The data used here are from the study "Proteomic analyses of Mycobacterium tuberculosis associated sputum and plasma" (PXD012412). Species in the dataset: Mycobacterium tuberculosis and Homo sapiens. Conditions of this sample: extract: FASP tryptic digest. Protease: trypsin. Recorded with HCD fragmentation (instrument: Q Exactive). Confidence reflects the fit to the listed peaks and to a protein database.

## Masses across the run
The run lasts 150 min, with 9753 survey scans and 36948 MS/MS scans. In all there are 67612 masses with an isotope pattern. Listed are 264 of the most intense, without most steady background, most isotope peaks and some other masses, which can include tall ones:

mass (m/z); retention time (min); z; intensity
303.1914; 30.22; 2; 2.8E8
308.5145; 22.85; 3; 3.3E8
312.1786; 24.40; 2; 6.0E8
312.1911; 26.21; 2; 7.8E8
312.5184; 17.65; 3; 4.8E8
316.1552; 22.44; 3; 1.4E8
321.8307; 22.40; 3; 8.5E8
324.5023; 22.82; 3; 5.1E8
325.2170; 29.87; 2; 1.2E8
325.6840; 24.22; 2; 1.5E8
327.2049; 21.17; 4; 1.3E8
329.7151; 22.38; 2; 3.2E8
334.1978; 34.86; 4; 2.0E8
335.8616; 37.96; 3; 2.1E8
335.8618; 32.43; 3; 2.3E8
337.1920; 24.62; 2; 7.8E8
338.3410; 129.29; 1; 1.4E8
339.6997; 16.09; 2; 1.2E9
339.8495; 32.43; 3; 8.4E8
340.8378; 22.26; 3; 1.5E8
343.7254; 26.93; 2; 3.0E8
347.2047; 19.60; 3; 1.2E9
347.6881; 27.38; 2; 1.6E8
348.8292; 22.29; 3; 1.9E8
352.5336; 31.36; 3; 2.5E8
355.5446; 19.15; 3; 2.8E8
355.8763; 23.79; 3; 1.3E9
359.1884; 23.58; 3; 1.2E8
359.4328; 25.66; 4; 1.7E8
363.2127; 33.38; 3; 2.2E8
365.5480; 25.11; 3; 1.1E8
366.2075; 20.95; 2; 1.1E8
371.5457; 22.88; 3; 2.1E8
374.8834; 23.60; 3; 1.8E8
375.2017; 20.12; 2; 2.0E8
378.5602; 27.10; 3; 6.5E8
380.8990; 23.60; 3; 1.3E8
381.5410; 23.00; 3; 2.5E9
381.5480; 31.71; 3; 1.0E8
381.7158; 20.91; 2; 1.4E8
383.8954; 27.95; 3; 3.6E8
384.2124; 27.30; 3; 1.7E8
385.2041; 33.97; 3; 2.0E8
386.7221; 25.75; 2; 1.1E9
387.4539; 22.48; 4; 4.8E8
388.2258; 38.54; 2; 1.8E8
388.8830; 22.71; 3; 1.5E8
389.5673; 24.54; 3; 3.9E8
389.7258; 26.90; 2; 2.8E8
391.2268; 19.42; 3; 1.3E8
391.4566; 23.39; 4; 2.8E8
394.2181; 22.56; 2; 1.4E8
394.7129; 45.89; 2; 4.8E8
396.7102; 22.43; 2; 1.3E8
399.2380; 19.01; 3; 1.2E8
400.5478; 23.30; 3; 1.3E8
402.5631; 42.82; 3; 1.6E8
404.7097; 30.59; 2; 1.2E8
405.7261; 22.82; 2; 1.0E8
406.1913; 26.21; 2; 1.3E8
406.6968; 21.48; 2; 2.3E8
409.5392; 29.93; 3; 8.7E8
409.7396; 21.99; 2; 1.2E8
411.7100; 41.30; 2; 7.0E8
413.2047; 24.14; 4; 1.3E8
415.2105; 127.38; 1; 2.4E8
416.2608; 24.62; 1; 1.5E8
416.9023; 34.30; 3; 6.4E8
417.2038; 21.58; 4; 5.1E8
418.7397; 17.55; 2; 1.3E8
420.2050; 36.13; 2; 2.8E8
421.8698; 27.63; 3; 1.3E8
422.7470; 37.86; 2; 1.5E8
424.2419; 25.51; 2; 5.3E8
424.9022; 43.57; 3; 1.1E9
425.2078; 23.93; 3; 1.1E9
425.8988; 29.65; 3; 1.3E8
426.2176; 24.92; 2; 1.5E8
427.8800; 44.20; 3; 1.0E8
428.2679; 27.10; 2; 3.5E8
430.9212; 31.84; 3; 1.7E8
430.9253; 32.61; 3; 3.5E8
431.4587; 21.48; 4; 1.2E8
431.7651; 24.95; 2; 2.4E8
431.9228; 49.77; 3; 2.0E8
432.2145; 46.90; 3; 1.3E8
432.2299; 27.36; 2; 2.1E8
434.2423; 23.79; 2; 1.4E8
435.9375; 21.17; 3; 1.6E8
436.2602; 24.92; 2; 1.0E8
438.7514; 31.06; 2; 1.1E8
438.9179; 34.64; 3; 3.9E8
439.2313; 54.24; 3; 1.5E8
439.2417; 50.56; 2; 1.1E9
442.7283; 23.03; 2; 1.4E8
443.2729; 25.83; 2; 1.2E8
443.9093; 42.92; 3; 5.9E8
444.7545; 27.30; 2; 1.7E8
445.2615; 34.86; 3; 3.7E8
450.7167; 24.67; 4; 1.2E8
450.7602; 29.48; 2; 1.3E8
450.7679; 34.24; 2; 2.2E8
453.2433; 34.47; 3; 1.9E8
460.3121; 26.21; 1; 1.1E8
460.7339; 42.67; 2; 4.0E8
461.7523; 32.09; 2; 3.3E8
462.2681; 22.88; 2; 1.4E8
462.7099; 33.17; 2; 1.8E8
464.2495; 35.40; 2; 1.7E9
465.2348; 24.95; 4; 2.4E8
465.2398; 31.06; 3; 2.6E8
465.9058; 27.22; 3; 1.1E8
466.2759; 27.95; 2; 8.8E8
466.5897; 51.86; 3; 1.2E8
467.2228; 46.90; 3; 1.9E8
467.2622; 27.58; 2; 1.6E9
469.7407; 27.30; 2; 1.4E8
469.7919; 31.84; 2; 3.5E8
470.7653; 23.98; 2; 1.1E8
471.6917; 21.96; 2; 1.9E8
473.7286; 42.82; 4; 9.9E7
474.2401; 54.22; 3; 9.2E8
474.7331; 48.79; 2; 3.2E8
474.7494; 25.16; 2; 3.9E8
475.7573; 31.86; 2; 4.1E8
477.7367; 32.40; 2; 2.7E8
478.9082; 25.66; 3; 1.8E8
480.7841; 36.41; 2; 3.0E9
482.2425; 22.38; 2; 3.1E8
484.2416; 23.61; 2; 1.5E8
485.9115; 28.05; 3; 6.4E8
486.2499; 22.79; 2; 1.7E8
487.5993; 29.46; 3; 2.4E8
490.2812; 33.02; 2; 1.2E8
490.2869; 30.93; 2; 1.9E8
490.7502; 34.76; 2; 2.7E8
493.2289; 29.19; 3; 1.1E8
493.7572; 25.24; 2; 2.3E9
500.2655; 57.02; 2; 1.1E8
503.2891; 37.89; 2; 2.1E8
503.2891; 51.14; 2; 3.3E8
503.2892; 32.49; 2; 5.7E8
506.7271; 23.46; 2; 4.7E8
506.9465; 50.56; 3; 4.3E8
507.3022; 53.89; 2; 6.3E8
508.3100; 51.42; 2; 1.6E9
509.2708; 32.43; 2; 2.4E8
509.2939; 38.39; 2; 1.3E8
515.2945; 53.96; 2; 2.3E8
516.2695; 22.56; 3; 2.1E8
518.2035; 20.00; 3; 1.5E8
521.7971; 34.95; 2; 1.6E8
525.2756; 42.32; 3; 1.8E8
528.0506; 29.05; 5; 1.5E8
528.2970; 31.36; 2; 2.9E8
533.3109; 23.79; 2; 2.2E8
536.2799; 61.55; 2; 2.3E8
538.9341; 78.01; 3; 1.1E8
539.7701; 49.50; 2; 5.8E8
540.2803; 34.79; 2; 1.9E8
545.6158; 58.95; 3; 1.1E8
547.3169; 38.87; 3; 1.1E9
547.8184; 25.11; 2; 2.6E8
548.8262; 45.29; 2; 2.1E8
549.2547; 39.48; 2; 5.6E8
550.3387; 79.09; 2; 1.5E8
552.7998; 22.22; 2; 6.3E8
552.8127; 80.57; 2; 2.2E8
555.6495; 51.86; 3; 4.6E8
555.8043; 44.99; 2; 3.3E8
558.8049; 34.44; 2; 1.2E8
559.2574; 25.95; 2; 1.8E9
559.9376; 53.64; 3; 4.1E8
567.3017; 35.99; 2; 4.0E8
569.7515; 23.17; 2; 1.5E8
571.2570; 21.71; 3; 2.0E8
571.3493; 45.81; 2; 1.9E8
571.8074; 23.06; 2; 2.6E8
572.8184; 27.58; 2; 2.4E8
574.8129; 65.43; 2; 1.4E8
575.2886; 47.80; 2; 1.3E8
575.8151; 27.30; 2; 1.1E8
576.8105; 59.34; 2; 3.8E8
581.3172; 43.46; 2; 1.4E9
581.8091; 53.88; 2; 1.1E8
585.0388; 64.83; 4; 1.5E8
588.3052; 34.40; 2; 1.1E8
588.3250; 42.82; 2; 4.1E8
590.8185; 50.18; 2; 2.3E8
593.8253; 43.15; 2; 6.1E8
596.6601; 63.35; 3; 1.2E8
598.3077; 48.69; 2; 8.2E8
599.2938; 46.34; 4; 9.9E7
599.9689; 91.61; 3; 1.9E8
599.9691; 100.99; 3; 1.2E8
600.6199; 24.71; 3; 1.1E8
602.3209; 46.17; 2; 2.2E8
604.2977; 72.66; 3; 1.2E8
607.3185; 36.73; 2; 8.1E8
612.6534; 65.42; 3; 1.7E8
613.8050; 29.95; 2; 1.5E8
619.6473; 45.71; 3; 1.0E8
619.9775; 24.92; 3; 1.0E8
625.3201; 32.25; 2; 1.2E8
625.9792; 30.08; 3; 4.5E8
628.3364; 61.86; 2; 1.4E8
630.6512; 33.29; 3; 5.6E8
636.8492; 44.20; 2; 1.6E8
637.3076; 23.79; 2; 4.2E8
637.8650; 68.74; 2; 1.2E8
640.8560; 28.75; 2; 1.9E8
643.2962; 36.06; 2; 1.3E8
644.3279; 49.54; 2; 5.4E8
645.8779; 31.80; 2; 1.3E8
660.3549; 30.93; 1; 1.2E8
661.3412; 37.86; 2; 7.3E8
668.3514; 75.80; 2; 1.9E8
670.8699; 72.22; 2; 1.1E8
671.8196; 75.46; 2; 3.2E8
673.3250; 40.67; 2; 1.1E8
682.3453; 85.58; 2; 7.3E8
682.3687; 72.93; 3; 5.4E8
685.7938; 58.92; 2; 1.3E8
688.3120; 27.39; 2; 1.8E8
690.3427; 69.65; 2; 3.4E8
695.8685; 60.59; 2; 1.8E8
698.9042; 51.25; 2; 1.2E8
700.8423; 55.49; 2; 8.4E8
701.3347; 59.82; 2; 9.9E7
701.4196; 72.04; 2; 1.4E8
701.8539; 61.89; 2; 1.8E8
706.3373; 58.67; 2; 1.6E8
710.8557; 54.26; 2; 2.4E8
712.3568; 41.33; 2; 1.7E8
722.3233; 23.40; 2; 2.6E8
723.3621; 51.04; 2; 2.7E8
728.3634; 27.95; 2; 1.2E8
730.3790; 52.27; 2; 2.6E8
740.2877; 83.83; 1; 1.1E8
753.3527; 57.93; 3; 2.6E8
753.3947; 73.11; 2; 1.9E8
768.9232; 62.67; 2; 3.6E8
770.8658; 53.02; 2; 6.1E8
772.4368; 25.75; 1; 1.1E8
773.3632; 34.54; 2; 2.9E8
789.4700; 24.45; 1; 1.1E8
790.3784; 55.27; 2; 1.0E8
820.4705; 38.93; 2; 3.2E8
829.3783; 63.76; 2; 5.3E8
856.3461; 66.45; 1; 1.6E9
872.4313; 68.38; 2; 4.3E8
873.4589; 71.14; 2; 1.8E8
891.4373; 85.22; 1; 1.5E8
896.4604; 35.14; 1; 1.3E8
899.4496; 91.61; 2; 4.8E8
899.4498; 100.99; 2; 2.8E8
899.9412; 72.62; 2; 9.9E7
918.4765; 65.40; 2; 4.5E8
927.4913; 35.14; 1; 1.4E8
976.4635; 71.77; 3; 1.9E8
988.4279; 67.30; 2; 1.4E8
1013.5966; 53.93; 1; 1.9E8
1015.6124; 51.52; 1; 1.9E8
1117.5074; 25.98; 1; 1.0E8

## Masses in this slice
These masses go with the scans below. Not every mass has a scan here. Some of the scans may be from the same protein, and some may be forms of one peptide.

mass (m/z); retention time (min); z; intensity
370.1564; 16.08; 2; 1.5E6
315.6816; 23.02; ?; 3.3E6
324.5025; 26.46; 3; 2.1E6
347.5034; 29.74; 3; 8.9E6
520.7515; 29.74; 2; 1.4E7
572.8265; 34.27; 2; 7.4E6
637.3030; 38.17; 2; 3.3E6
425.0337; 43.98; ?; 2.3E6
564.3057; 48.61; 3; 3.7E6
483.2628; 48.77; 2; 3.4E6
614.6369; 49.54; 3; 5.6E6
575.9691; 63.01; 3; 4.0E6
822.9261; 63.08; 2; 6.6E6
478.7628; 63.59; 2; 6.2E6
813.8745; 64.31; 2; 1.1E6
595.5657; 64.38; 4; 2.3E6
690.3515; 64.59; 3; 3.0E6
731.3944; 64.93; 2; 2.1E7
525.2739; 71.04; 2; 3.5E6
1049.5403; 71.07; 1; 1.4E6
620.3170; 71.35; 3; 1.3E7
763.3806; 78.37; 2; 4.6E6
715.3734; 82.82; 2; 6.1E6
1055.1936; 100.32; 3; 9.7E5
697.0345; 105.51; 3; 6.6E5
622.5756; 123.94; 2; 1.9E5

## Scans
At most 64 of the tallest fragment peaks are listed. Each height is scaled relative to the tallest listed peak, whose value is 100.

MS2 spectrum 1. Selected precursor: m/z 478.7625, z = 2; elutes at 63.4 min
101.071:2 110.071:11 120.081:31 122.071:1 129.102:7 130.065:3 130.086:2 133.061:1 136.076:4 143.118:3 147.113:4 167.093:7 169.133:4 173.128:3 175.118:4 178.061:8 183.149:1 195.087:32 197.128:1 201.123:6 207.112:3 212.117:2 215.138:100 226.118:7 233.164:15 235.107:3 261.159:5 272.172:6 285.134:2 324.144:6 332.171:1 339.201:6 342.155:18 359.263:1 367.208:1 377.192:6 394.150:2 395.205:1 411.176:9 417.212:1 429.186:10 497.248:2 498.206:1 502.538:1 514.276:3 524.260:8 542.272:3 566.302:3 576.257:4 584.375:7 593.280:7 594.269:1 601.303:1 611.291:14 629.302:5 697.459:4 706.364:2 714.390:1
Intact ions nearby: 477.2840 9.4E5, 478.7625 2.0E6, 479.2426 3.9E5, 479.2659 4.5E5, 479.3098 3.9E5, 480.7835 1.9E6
Peak assignments: {"215.14": "y2", "195.09": "b2", "342.16": "b3", "429.19": "b4", "542.27": "b5", "629.30": "b6", "197.13": "y2-18", "324.14": "b3-18", "411.18": "b4-18", "524.26": "b5-18", "611.29": "b6-18", "167.09": "a2", "514.28": "a5", "601.30": "a6", "173.13": "int SI-28", "201.12": "int SI", "207.11": "int FS-28", "235.11": "int FS", "285.13": "int HF", "110.07": "immonium H", "120.08": "immonium F"}
Possible identities:
1. GHFSISIPV: 99%

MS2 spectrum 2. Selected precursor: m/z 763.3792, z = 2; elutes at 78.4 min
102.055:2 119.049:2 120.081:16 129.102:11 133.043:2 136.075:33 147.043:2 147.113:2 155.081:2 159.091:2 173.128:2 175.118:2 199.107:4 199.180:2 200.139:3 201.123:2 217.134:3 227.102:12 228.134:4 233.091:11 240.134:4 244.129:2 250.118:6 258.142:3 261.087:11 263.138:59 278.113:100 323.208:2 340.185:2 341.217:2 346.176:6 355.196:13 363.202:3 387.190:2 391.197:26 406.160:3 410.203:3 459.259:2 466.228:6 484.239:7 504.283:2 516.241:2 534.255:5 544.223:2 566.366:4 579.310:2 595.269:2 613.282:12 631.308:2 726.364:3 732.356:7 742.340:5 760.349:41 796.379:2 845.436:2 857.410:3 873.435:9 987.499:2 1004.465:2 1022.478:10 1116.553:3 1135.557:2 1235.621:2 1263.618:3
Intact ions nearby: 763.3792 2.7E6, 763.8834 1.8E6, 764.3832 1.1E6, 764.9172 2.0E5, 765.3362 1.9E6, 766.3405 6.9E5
Peak assignments: {"263.14": "y2", "410.20": "y3", "796.38": "y6", "1022.48": "y8", "1135.56": "y9", "278.11": "b2", "391.20": "b3", "504.28": "b4", "987.50": "b8", "1116.55": "b9", "1263.62": "b10", "1004.47": "y8-18", "261.09": "b2-17", "250.12": "a2", "363.20": "a3", "1235.62": "a10", "199.11": "int PE-28", "200.14": "int NI-28", "227.10": "int PE", "228.13": "int NI", "240.13": "int EK-18", "258.14": "int EK", "340.19": "int LPE", "341.22": "int NIL", "355.20": "int PEK", "406.16": "int EEF", "484.24": "int PEKE", "534.26": "int KEEF", "613.28": "int PEKEE", "760.35": "int PEKEEF", "102.06": "immonium E", "120.08": "immonium F", "136.08": "immonium Y"}
Possible identities:
1. YNILPEKEEFPF: 99%

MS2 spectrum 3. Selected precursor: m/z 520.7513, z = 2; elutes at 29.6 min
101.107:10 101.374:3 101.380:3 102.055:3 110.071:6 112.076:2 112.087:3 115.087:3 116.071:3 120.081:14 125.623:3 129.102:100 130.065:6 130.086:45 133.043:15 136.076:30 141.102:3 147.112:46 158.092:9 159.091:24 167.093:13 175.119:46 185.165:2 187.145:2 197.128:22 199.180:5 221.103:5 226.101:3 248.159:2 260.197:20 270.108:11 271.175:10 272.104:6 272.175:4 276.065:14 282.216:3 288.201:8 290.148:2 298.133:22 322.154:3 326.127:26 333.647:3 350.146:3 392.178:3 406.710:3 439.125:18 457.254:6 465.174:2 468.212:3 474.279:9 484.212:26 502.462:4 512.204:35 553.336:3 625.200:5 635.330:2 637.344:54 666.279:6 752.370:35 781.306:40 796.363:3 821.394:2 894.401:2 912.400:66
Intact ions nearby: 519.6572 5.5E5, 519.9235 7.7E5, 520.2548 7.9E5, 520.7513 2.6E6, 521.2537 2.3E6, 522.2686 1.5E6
Peak assignments: {"175.12": "y1", "288.20": "y2", "474.28": "y3", "637.34": "y4", "752.37": "y5", "912.40": "y6", "158.09": "y1-17", "271.18": "y2-17", "457.25": "y3-17", "272.10": "b2-17", "101.11": "a1", "439.13": "int C[Carbamidomethyl]DY", "465.17": "int DYW", "112.09": "immonium R-17", "133.04": "immonium C(cam)", "136.08": "immonium Y", "159.09": "immonium W"}
Possible identities:
1. KC[Carbamidomethyl]DYWIR: 99%

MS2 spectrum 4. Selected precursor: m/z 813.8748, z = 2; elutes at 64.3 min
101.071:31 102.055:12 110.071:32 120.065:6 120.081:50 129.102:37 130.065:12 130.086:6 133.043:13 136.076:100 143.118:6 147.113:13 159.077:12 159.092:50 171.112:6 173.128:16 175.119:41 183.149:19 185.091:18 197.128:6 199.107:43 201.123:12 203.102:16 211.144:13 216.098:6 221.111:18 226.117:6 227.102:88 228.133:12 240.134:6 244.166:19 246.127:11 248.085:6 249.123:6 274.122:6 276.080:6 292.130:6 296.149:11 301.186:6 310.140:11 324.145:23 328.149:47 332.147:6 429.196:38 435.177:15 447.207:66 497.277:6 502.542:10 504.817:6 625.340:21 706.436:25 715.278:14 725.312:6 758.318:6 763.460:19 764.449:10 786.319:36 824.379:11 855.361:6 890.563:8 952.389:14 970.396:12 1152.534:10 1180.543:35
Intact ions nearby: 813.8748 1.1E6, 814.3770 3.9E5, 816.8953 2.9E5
Peak assignments: {"120.07": "y1", "221.11": "y2", "447.21": "y4", "324.15": "b2", "715.28": "b5", "786.32": "b6", "970.40": "b8", "1180.54": "b10", "102.06": "y1-18", "203.10": "y2-18", "332.15": "y3-18", "429.20": "y4-18", "435.18": "b3-18", "952.39": "b8-18", "296.15": "a2", "310.14": "int PET-18", "328.15": "int PET", "110.07": "immonium H", "120.08": "immonium F", "159.09": "immonium W"}
Possible identities:
1. HWEFDAPSPLPETT: 99%

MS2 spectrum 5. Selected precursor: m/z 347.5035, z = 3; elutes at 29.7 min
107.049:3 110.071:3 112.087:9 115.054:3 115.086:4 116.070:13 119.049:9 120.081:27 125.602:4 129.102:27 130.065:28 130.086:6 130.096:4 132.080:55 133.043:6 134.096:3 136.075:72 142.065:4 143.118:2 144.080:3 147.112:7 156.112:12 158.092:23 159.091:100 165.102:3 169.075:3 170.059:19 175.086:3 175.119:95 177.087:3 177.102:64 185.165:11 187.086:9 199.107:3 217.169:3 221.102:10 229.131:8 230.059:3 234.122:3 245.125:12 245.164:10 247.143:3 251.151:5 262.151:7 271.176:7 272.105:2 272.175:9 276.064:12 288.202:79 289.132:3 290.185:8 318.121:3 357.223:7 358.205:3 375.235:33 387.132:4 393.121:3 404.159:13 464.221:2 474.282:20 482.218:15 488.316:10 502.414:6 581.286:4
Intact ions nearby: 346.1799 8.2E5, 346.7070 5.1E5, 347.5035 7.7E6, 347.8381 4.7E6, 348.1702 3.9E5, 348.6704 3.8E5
The same neutral mass as scan 3, at another charge and at about the same time. Shared peaks include scan 3's y1, y2 and y3.
Peak assignments: {"175.12": "y1", "288.20": "y2", "474.28": "y3", "289.13": "b2", "404.16": "b3", "158.09": "y1-17", "271.18": "y2-17", "229.13": "y3-17^2", "272.11": "b2-17", "387.13": "b3-17", "276.06": "int C[Carbamidomethyl]D", "112.09": "immonium R-17", "133.04": "immonium C(cam)", "136.08": "immonium Y", "159.09": "immonium W"}
Possible identities:
1. KC[Carbamidomethyl]DYWIR: 98%

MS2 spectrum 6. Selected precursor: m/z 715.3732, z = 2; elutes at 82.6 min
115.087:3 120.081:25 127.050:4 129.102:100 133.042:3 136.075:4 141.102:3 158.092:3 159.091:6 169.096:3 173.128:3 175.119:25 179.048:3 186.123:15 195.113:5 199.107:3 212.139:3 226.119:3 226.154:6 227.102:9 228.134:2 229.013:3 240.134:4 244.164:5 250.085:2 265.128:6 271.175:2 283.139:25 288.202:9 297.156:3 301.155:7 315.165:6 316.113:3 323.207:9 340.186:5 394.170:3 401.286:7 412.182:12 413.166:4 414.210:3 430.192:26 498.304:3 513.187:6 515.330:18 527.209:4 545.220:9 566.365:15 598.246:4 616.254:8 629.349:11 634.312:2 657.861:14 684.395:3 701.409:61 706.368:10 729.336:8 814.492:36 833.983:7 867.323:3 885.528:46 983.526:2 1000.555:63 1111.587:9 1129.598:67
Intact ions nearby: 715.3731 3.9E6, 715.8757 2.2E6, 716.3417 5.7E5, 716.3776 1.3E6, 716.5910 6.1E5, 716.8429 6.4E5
Peak assignments: none made
Possible identities: no confident match

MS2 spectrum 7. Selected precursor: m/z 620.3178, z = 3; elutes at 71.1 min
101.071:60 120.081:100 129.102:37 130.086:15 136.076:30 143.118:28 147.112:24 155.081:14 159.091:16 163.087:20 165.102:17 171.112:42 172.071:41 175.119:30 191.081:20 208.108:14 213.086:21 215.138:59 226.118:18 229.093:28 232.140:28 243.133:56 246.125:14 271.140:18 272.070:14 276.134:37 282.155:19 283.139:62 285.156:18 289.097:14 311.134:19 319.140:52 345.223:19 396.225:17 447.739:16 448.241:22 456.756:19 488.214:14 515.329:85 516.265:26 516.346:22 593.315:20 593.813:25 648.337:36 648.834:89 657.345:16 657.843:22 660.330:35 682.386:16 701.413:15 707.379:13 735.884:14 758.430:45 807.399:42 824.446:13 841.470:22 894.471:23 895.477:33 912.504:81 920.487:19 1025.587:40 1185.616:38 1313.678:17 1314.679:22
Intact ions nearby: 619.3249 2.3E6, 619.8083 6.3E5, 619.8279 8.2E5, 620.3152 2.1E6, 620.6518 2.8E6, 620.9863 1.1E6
Peak assignments: {"175.12": "y1", "232.14": "y2", "345.22": "y3", "515.33": "y5", "701.41": "y6", "758.43": "y7", "171.11": "b2", "285.16": "b3", "143.12": "a2", "101.07": "immonium Q", "159.09": "immonium W"}
Possible identities:
1. LGNGVQC[Carbamidomethyl]LAM[Carbamidomethyl]GWGLLGR: 25%
2. [Carbamidomethyl]-LGNGVQC[Carbamidomethyl]LAMGWGLLGR: 10%
These differ only in where the modification sits.

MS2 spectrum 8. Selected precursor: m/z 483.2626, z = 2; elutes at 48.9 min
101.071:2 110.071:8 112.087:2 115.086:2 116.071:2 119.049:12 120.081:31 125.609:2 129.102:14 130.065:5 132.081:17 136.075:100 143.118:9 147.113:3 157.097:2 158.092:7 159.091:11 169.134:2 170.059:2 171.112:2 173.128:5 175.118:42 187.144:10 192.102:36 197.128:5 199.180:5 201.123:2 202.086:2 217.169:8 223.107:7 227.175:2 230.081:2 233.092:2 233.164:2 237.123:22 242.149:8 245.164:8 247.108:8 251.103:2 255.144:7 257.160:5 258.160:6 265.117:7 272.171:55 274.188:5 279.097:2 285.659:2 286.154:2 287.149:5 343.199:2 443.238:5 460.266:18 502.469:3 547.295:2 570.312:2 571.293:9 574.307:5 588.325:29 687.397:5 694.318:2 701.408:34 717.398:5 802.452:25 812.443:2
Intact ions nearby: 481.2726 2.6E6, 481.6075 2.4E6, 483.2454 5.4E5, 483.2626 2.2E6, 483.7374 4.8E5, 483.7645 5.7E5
Peak assignments: {"175.12": "y1", "460.27": "y3", "588.33": "y4", "701.41": "y5", "802.45": "y6", "265.12": "b2", "158.09": "y1-17", "286.15": "y2-18", "443.24": "y3-17", "570.31": "y4-18", "571.29": "y4-17", "285.66": "y4-18^2", "247.11": "b2-18", "237.12": "a2", "242.15": "int LQ", "343.20": "int TLQ", "101.07": "immonium Q", "112.09": "immonium R-17", "136.08": "immonium Y"}
Possible identities:
1. YTLQRER: 98%

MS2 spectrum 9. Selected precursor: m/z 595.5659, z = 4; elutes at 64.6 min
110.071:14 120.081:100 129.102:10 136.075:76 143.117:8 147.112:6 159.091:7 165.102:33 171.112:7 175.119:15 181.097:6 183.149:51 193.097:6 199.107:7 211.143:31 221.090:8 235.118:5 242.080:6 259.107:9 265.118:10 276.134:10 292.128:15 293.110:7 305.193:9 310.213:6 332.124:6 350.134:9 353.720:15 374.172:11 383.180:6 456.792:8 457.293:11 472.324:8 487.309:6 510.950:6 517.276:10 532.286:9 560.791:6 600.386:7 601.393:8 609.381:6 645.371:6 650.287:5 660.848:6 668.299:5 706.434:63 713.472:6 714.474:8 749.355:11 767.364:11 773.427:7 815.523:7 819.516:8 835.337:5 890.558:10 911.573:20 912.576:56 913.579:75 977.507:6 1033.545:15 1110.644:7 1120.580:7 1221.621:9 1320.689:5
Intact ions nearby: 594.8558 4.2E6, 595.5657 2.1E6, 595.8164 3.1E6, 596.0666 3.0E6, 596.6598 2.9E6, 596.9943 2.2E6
Peak assignments: {"175.12": "y1", "472.32": "y4", "609.38": "y5", "305.19": "y5^2", "706.43": "y6", "353.72": "y6^2", "819.52": "y7", "890.56": "y8", "1110.64": "y10", "668.30": "b7", "767.36": "b8", "977.51": "b10", "650.29": "b7-18", "749.36": "b8-18", "292.13": "int GYA", "310.21": "int VPI", "332.12": "int YEG-18", "350.13": "int YEG", "110.07": "immonium H", "136.08": "immonium Y"}
Possible identities:
1. GDGVTHTVPIYEGYALPHAILR: 90%

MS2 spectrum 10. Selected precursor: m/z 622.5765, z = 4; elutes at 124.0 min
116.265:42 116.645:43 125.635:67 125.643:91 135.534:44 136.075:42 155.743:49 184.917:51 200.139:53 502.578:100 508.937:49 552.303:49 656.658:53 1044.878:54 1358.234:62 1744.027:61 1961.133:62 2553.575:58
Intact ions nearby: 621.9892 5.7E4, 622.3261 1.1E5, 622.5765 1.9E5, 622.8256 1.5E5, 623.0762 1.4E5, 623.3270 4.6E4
Peak assignments: none made
Possible identities: not identified

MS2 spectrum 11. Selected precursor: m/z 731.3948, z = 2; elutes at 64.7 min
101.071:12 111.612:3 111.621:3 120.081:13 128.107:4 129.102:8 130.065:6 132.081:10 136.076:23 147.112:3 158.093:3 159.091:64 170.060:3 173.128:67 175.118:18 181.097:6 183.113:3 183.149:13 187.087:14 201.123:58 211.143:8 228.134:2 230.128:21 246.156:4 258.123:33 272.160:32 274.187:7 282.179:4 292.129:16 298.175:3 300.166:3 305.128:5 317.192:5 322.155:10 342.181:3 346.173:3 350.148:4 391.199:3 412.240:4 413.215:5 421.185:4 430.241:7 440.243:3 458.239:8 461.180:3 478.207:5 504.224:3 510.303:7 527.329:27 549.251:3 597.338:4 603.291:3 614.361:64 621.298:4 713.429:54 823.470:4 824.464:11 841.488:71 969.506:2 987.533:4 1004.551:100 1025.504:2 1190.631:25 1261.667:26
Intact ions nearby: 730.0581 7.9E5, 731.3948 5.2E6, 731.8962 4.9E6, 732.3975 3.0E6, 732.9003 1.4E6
Peak assignments: {"175.12": "y1", "246.16": "y2", "317.19": "y3", "527.33": "y5", "614.36": "y6", "713.43": "y7", "841.49": "y8", "1004.55": "y9", "1190.63": "y10", "1261.67": "y11", "201.12": "b2", "272.16": "b3", "458.24": "b4", "621.30": "b5", "158.09": "y1-17", "300.17": "y3-17", "510.30": "y5-17", "597.34": "y6-17", "823.47": "y8-18", "824.46": "y8-17", "412.24": "y8-18^2", "987.53": "y9-17", "183.11": "b2-18", "603.29": "b5-18", "173.13": "a2", "430.24": "a4", "183.15": "int PL-28", "211.14": "int PL", "228.13": "int QV", "230.13": "int AW-28", "258.12": "int AW", "282.18": "int PLA", "292.13": "int YQ", "298.18": "int SPL", "322.16": "int WY-28", "350.15": "int WY", "391.20": "int YQV", "421.19": "int AWY", "478.21": "int WYQ", "101.07": "immonium Q", "136.08": "immonium Y", "159.09": "immonium W"}
Possible identities:
1. TVAWYQVSPLAAR: 99%

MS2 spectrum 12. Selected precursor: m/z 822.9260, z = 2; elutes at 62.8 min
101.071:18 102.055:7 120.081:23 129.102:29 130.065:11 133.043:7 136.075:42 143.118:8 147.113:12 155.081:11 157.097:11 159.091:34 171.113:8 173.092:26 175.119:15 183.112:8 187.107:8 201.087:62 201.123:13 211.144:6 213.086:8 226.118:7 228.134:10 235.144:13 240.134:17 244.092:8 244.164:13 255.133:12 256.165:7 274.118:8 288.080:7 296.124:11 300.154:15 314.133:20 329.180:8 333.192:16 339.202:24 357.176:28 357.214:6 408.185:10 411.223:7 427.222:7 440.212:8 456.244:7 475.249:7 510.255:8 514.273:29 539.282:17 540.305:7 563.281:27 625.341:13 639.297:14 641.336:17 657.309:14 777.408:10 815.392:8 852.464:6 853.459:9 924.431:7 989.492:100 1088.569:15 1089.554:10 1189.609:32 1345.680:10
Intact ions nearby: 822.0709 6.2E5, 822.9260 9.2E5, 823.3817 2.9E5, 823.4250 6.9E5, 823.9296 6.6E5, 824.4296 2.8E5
Peak assignments: {"147.11": "y1", "333.19": "y2", "563.28": "y4", "777.41": "y6", "989.49": "y8", "1088.57": "y9", "1189.61": "y10", "201.09": "b2", "300.15": "b3", "357.18": "b4", "456.24": "b5", "129.10": "y1-18", "539.28": "b6-18", "173.09": "a2", "329.18": "a4", "157.10": "int VG", "183.11": "int VT-18", "201.12": "int VT", "213.09": "int PD", "256.17": "int VGV", "296.12": "int PDT-18", "314.13": "int PDT", "357.21": "int VGVT", "657.31": "int PDTITE", "102.06": "immonium E", "159.09": "immonium W"}
Possible identities:
1. AEVGVTVPDTITEWK: 99%

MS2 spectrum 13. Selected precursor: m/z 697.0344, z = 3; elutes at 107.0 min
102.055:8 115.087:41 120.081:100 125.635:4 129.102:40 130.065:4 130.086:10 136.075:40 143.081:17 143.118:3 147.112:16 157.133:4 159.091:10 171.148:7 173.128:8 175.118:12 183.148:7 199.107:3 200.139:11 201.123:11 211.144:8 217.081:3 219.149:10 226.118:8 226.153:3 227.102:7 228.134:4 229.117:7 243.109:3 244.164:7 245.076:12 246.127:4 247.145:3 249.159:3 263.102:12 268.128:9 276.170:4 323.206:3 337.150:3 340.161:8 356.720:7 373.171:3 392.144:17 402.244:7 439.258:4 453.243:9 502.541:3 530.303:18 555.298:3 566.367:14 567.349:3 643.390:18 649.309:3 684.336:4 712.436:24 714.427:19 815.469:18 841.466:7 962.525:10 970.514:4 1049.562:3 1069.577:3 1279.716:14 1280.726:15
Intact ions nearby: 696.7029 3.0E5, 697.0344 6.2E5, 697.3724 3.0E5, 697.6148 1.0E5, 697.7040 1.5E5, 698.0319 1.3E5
Peak assignments: none made
Possible identities: none found
Several fragments fit a peptide of similar m/z: IDSGLYLGSGYFTAIQNLR, 3+, precursor 696.70. Ions: y1 175.12, b2 229.12, b4 373.17, y3 402.24, y4 530.30, y5 643.39, y6 714.43, y7 815.47

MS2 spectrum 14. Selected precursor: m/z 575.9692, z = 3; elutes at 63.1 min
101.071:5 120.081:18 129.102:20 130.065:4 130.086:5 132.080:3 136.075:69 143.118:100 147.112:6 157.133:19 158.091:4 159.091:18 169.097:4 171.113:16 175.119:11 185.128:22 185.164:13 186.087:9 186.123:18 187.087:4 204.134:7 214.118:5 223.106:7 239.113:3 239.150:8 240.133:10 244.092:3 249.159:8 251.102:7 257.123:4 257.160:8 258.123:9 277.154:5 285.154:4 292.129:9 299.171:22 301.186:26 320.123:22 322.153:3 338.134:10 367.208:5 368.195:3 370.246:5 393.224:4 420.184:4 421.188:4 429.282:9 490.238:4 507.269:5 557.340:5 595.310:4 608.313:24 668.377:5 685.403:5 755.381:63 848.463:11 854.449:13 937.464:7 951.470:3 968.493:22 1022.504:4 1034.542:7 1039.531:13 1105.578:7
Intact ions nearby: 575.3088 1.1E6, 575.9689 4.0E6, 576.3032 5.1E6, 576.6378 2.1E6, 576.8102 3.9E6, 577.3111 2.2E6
Peak assignments: {"147.11": "y1", "204.13": "y2", "301.19": "y3", "429.28": "y4", "557.34": "y5", "685.40": "y6", "848.46": "y7", "1034.54": "y8", "1105.58": "y9", "171.11": "b2", "129.10": "y1-18", "130.09": "y1-17", "186.12": "y2-18", "668.38": "y6-17", "240.13": "b3-18", "143.12": "a2", "320.12": "int SSY-18", "338.13": "int SSY", "420.18": "int YQQ", "421.19": "int AWY", "101.07": "immonium Q", "136.08": "immonium Y", "159.09": "immonium W"}
Possible identities:
1. GISSYLAWYQQKPGK: 99%

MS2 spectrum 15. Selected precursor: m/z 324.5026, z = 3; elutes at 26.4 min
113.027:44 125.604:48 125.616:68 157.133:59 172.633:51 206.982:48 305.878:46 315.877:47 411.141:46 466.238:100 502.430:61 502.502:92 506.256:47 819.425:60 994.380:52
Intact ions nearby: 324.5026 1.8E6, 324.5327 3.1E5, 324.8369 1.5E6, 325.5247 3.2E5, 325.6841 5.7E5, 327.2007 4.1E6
Peak assignments: none made
Possible identities: no reliable match

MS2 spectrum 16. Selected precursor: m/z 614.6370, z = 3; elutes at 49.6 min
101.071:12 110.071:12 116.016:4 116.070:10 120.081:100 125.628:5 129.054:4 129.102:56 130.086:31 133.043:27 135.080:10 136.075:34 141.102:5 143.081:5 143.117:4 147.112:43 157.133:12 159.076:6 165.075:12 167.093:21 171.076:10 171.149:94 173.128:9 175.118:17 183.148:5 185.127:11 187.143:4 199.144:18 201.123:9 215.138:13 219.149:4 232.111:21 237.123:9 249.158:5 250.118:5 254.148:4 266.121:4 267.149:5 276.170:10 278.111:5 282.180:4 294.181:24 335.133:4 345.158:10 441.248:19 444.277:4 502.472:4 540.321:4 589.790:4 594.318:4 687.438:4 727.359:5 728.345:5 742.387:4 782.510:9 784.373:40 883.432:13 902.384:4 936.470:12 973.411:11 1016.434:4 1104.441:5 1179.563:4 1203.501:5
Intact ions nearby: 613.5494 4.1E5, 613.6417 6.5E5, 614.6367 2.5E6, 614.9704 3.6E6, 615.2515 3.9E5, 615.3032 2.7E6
Peak assignments: {"147.11": "y1", "294.18": "y2", "441.25": "y3", "540.32": "y4", "742.39": "y6", "936.47": "y7", "589.79": "y9^2", "728.35": "y11^2", "199.14": "b2", "129.10": "y1-18", "130.09": "y1-17", "276.17": "y2-18", "171.15": "a2", "250.12": "int NY-28", "278.11": "int NY", "101.07": "immonium Q", "110.07": "immonium H", "120.08": "immonium F", "136.08": "immonium Y"}
Possible identities:
1. VVSTNYNQH[Carbamidomethyl]AMVFFK: 90%

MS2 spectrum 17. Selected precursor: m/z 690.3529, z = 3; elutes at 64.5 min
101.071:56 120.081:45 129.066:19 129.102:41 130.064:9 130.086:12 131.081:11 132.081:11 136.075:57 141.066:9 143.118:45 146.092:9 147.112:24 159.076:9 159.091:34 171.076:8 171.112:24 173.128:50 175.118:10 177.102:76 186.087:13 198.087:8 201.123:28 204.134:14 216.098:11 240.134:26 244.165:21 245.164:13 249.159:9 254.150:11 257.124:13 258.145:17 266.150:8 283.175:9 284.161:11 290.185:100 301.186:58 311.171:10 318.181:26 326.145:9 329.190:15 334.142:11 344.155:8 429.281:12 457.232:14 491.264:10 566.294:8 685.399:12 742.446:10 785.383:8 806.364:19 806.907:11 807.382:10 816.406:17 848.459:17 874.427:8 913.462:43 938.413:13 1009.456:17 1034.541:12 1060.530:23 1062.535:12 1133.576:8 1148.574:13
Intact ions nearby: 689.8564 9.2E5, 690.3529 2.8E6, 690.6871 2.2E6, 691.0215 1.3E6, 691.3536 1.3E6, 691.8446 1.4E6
Relative to scan 14, this peptide measures about 343.15 Da heavier. Recurring here: that scan's y1, y2, y3, y4, y6, y7 and y8.
Peak assignments: {"147.11": "y1", "204.13": "y2", "301.19": "y3", "429.28": "y4", "685.40": "y6", "848.46": "y7", "1034.54": "y8", "129.07": "b1", "216.10": "b2", "344.16": "b3", "129.10": "y1-18", "130.09": "y1-17", "283.18": "y3-18", "284.16": "y3-17", "198.09": "b2-18", "326.15": "b3-18", "101.07": "a1", "240.13": "int GIS-18", "258.15": "int GIS", "136.08": "immonium Y", "159.09": "immonium W"}
Possible identities:
1. [Carbamidomethyl]-ASQGISSYLAWYQQKPGK: 55%

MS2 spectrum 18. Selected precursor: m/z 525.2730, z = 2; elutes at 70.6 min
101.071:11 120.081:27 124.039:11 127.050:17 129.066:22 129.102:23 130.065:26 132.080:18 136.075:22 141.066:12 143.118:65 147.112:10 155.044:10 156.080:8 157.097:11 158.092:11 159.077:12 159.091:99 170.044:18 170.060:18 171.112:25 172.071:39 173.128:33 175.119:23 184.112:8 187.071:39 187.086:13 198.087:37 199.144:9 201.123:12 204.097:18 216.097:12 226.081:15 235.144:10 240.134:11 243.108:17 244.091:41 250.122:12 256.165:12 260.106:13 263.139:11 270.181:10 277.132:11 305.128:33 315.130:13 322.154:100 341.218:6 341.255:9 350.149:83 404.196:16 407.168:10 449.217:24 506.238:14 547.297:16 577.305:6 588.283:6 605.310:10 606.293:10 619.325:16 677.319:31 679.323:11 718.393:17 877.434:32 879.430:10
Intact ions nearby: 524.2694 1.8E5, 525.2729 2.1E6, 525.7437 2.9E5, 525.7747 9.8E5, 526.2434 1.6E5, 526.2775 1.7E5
Peak assignments: {"204.10": "y2", "350.15": "b2", "449.22": "b3", "605.31": "b5", "718.39": "b6", "187.07": "y2-17", "243.11": "y3-18", "244.09": "y3-17", "315.13": "y4-17", "322.15": "a2", "256.17": "int VVG", "270.18": "int VGL", "341.22": "int VGLA", "136.08": "immonium Y", "159.09": "immonium W"}
Possible identities:
1. WYVVGLAGNA: 99%

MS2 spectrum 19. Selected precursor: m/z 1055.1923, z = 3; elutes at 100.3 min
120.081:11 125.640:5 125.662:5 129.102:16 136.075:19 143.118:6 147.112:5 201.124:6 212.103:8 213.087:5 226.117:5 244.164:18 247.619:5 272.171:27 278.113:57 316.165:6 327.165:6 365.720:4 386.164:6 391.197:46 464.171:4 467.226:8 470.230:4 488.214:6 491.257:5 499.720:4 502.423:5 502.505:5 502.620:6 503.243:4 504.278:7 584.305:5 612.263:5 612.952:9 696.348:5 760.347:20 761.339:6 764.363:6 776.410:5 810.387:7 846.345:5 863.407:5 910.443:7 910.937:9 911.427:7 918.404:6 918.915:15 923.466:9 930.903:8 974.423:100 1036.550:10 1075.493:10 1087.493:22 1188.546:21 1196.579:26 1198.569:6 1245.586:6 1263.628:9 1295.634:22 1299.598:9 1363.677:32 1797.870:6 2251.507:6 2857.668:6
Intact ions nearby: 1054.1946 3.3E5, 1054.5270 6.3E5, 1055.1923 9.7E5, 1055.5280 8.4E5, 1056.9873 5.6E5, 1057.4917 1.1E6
Against scan 2, this peptide measures about 1637.81 Da heavier. Shared peaks include scan 2's b2, b3, b4 and b10.
Peak assignments: {"147.11": "y1", "244.16": "y2", "974.42": "y8", "1087.49": "y9", "1188.55": "y10", "278.11": "b2", "391.20": "b3", "504.28": "b4", "1263.63": "b10", "129.10": "y1-18", "470.23": "y4-18", "1299.60": "y11-17", "584.31": "b5-17", "226.12": "int PQ", "316.17": "int PFA", "327.17": "int PQT", "760.35": "int PEKEEF", "120.08": "immonium F", "136.08": "immonium Y"}
Possible identities:
1. YNILPEKEEFPFALGVQTLPQTC[Carbamidomethyl]DEPK: 90%

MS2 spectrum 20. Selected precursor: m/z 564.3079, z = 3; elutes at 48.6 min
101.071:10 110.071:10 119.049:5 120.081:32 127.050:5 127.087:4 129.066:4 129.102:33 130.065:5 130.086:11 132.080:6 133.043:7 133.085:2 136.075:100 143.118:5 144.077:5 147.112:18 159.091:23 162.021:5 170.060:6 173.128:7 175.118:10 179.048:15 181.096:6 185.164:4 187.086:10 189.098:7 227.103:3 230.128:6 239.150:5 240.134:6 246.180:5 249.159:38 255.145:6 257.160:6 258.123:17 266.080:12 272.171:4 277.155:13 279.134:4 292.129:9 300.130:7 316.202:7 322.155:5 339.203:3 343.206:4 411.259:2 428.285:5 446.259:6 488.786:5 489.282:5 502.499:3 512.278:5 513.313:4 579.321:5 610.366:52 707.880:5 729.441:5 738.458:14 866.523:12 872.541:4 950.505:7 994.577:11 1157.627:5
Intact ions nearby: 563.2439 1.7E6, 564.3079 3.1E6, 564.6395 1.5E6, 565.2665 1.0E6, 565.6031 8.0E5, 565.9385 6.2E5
Peak assignments: {"175.12": "y1", "272.17": "y2", "343.21": "y3", "513.31": "y5", "257.16": "y5^2", "610.37": "y6", "738.46": "y7", "866.52": "y8", "994.58": "y9", "1157.63": "y10", "579.32": "y10^2", "707.88": "y12^2", "277.16": "b2", "255.15": "y2-17", "489.28": "y9-17^2", "249.16": "a2", "230.13": "int AW-28", "258.12": "int AW", "292.13": "int YQ", "339.20": "int PGLA", "101.07": "immonium Q", "136.08": "immonium Y", "159.09": "immonium W"}
Possible identities:
1. YLAWYQQKPGLAPR: 99%

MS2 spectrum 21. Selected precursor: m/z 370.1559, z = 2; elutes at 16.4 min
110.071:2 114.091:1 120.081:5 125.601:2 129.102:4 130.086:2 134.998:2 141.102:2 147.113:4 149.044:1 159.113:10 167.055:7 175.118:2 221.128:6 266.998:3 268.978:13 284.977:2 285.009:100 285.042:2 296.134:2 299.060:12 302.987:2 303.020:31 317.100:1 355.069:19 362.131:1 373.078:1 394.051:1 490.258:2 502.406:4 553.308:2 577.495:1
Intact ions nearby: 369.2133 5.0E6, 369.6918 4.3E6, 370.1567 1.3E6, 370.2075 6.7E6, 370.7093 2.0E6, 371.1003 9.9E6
Peak assignments: none made
Possible identities: none found

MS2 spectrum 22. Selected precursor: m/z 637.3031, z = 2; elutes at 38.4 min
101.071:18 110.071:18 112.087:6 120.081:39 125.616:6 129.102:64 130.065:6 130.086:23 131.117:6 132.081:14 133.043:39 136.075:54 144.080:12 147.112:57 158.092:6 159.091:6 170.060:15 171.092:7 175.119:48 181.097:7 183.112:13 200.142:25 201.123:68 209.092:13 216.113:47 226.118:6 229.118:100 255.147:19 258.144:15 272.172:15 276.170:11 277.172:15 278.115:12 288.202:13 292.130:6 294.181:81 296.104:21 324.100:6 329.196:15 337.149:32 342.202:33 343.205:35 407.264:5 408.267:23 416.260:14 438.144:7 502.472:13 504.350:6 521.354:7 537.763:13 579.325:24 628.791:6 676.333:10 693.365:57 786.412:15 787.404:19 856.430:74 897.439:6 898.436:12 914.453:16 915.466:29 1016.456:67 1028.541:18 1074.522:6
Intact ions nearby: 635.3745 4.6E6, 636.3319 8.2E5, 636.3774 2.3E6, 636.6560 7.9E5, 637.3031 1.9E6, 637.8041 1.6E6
Peak assignments: {"175.12": "y1", "288.20": "y2", "416.26": "y3", "579.33": "y4", "693.37": "y5", "856.43": "y6", "1016.46": "y7", "258.14": "b3", "158.09": "y1-17", "676.33": "y5-17", "628.79": "precursor-17^2", "438.14": "int C[Carbamidomethyl]YN", "101.07": "immonium Q", "112.09": "immonium R-17", "133.04": "immonium C(cam)", "136.08": "immonium Y"}
Possible identities:
1. SGLC[Carbamidomethyl]YNYQIR: 99%

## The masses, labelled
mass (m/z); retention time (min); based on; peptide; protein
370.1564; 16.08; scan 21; unlabelled; -
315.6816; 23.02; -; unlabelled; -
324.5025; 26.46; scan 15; unlabelled; -
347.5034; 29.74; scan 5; KC[Carbamidomethyl]DYWIR; LCN2
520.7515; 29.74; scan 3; KC[Carbamidomethyl]DYWIR; LCN2
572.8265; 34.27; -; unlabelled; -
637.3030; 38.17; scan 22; SGLC[Carbamidomethyl]YNYQIR; MUC5AC
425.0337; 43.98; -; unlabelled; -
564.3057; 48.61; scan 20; YLAWYQQKPGLAPR; IGKV3D-20
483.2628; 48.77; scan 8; YTLQRER; AXDND1
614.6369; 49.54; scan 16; VVSTNYNQH[Carbamidomethyl]AMVFFK; LCN2
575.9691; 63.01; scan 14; GISSYLAWYQQKPGK; IGKV1-8 (or a close relative)
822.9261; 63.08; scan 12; AEVGVTVPDTITEWK; A2M (or a close relative)
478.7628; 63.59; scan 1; GHFSISIPV; A2M
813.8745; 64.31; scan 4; HWEFDAPSPLPETT; HLA-DRA
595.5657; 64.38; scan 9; GDGVTHTVPIYEGYALPHAILR; ACTG1 (or a close relative)
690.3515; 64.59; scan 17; [Carbamidomethyl]-ASQGISSYLAWYQQKPGK (uncertain); IGKV1-8 (or a close relative), if the peptide is right
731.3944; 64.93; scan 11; TVAWYQVSPLAAR; TSPO
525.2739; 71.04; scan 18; WYVVGLAGNA; LCN2
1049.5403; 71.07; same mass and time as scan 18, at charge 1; WYVVGLAGNA; LCN2
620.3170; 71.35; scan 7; LGNGVQC[Carbamidomethyl]LAM[Carbamidomethyl]GWGLLGR (only a guess); ELANE, if the peptide is right
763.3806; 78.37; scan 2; YNILPEKEEFPF; A2M
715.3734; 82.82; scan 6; unlabelled; -
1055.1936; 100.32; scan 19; YNILPEKEEFPFALGVQTLPQTC[Carbamidomethyl]DEPK; A2M
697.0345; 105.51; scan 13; unlabelled; -
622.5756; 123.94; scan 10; unlabelled; -

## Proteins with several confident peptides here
- Scans 1, 2, 12 and 19: 4 peptides of Alpha-2-macroglobulin (A2M, P01023). These scans cover residues 522-530, 752-766 and 1330-1356 of its 1474 residues. 1 of the peptides could also come from a close relative.
- Scans 3, 5, 16 and 18: 3 peptides of Neutrophil gelatinase-associated lipocalin (LCN2, P80188). These scans cover residues 51-60, 95-101 and 130-144 of its 198 residues.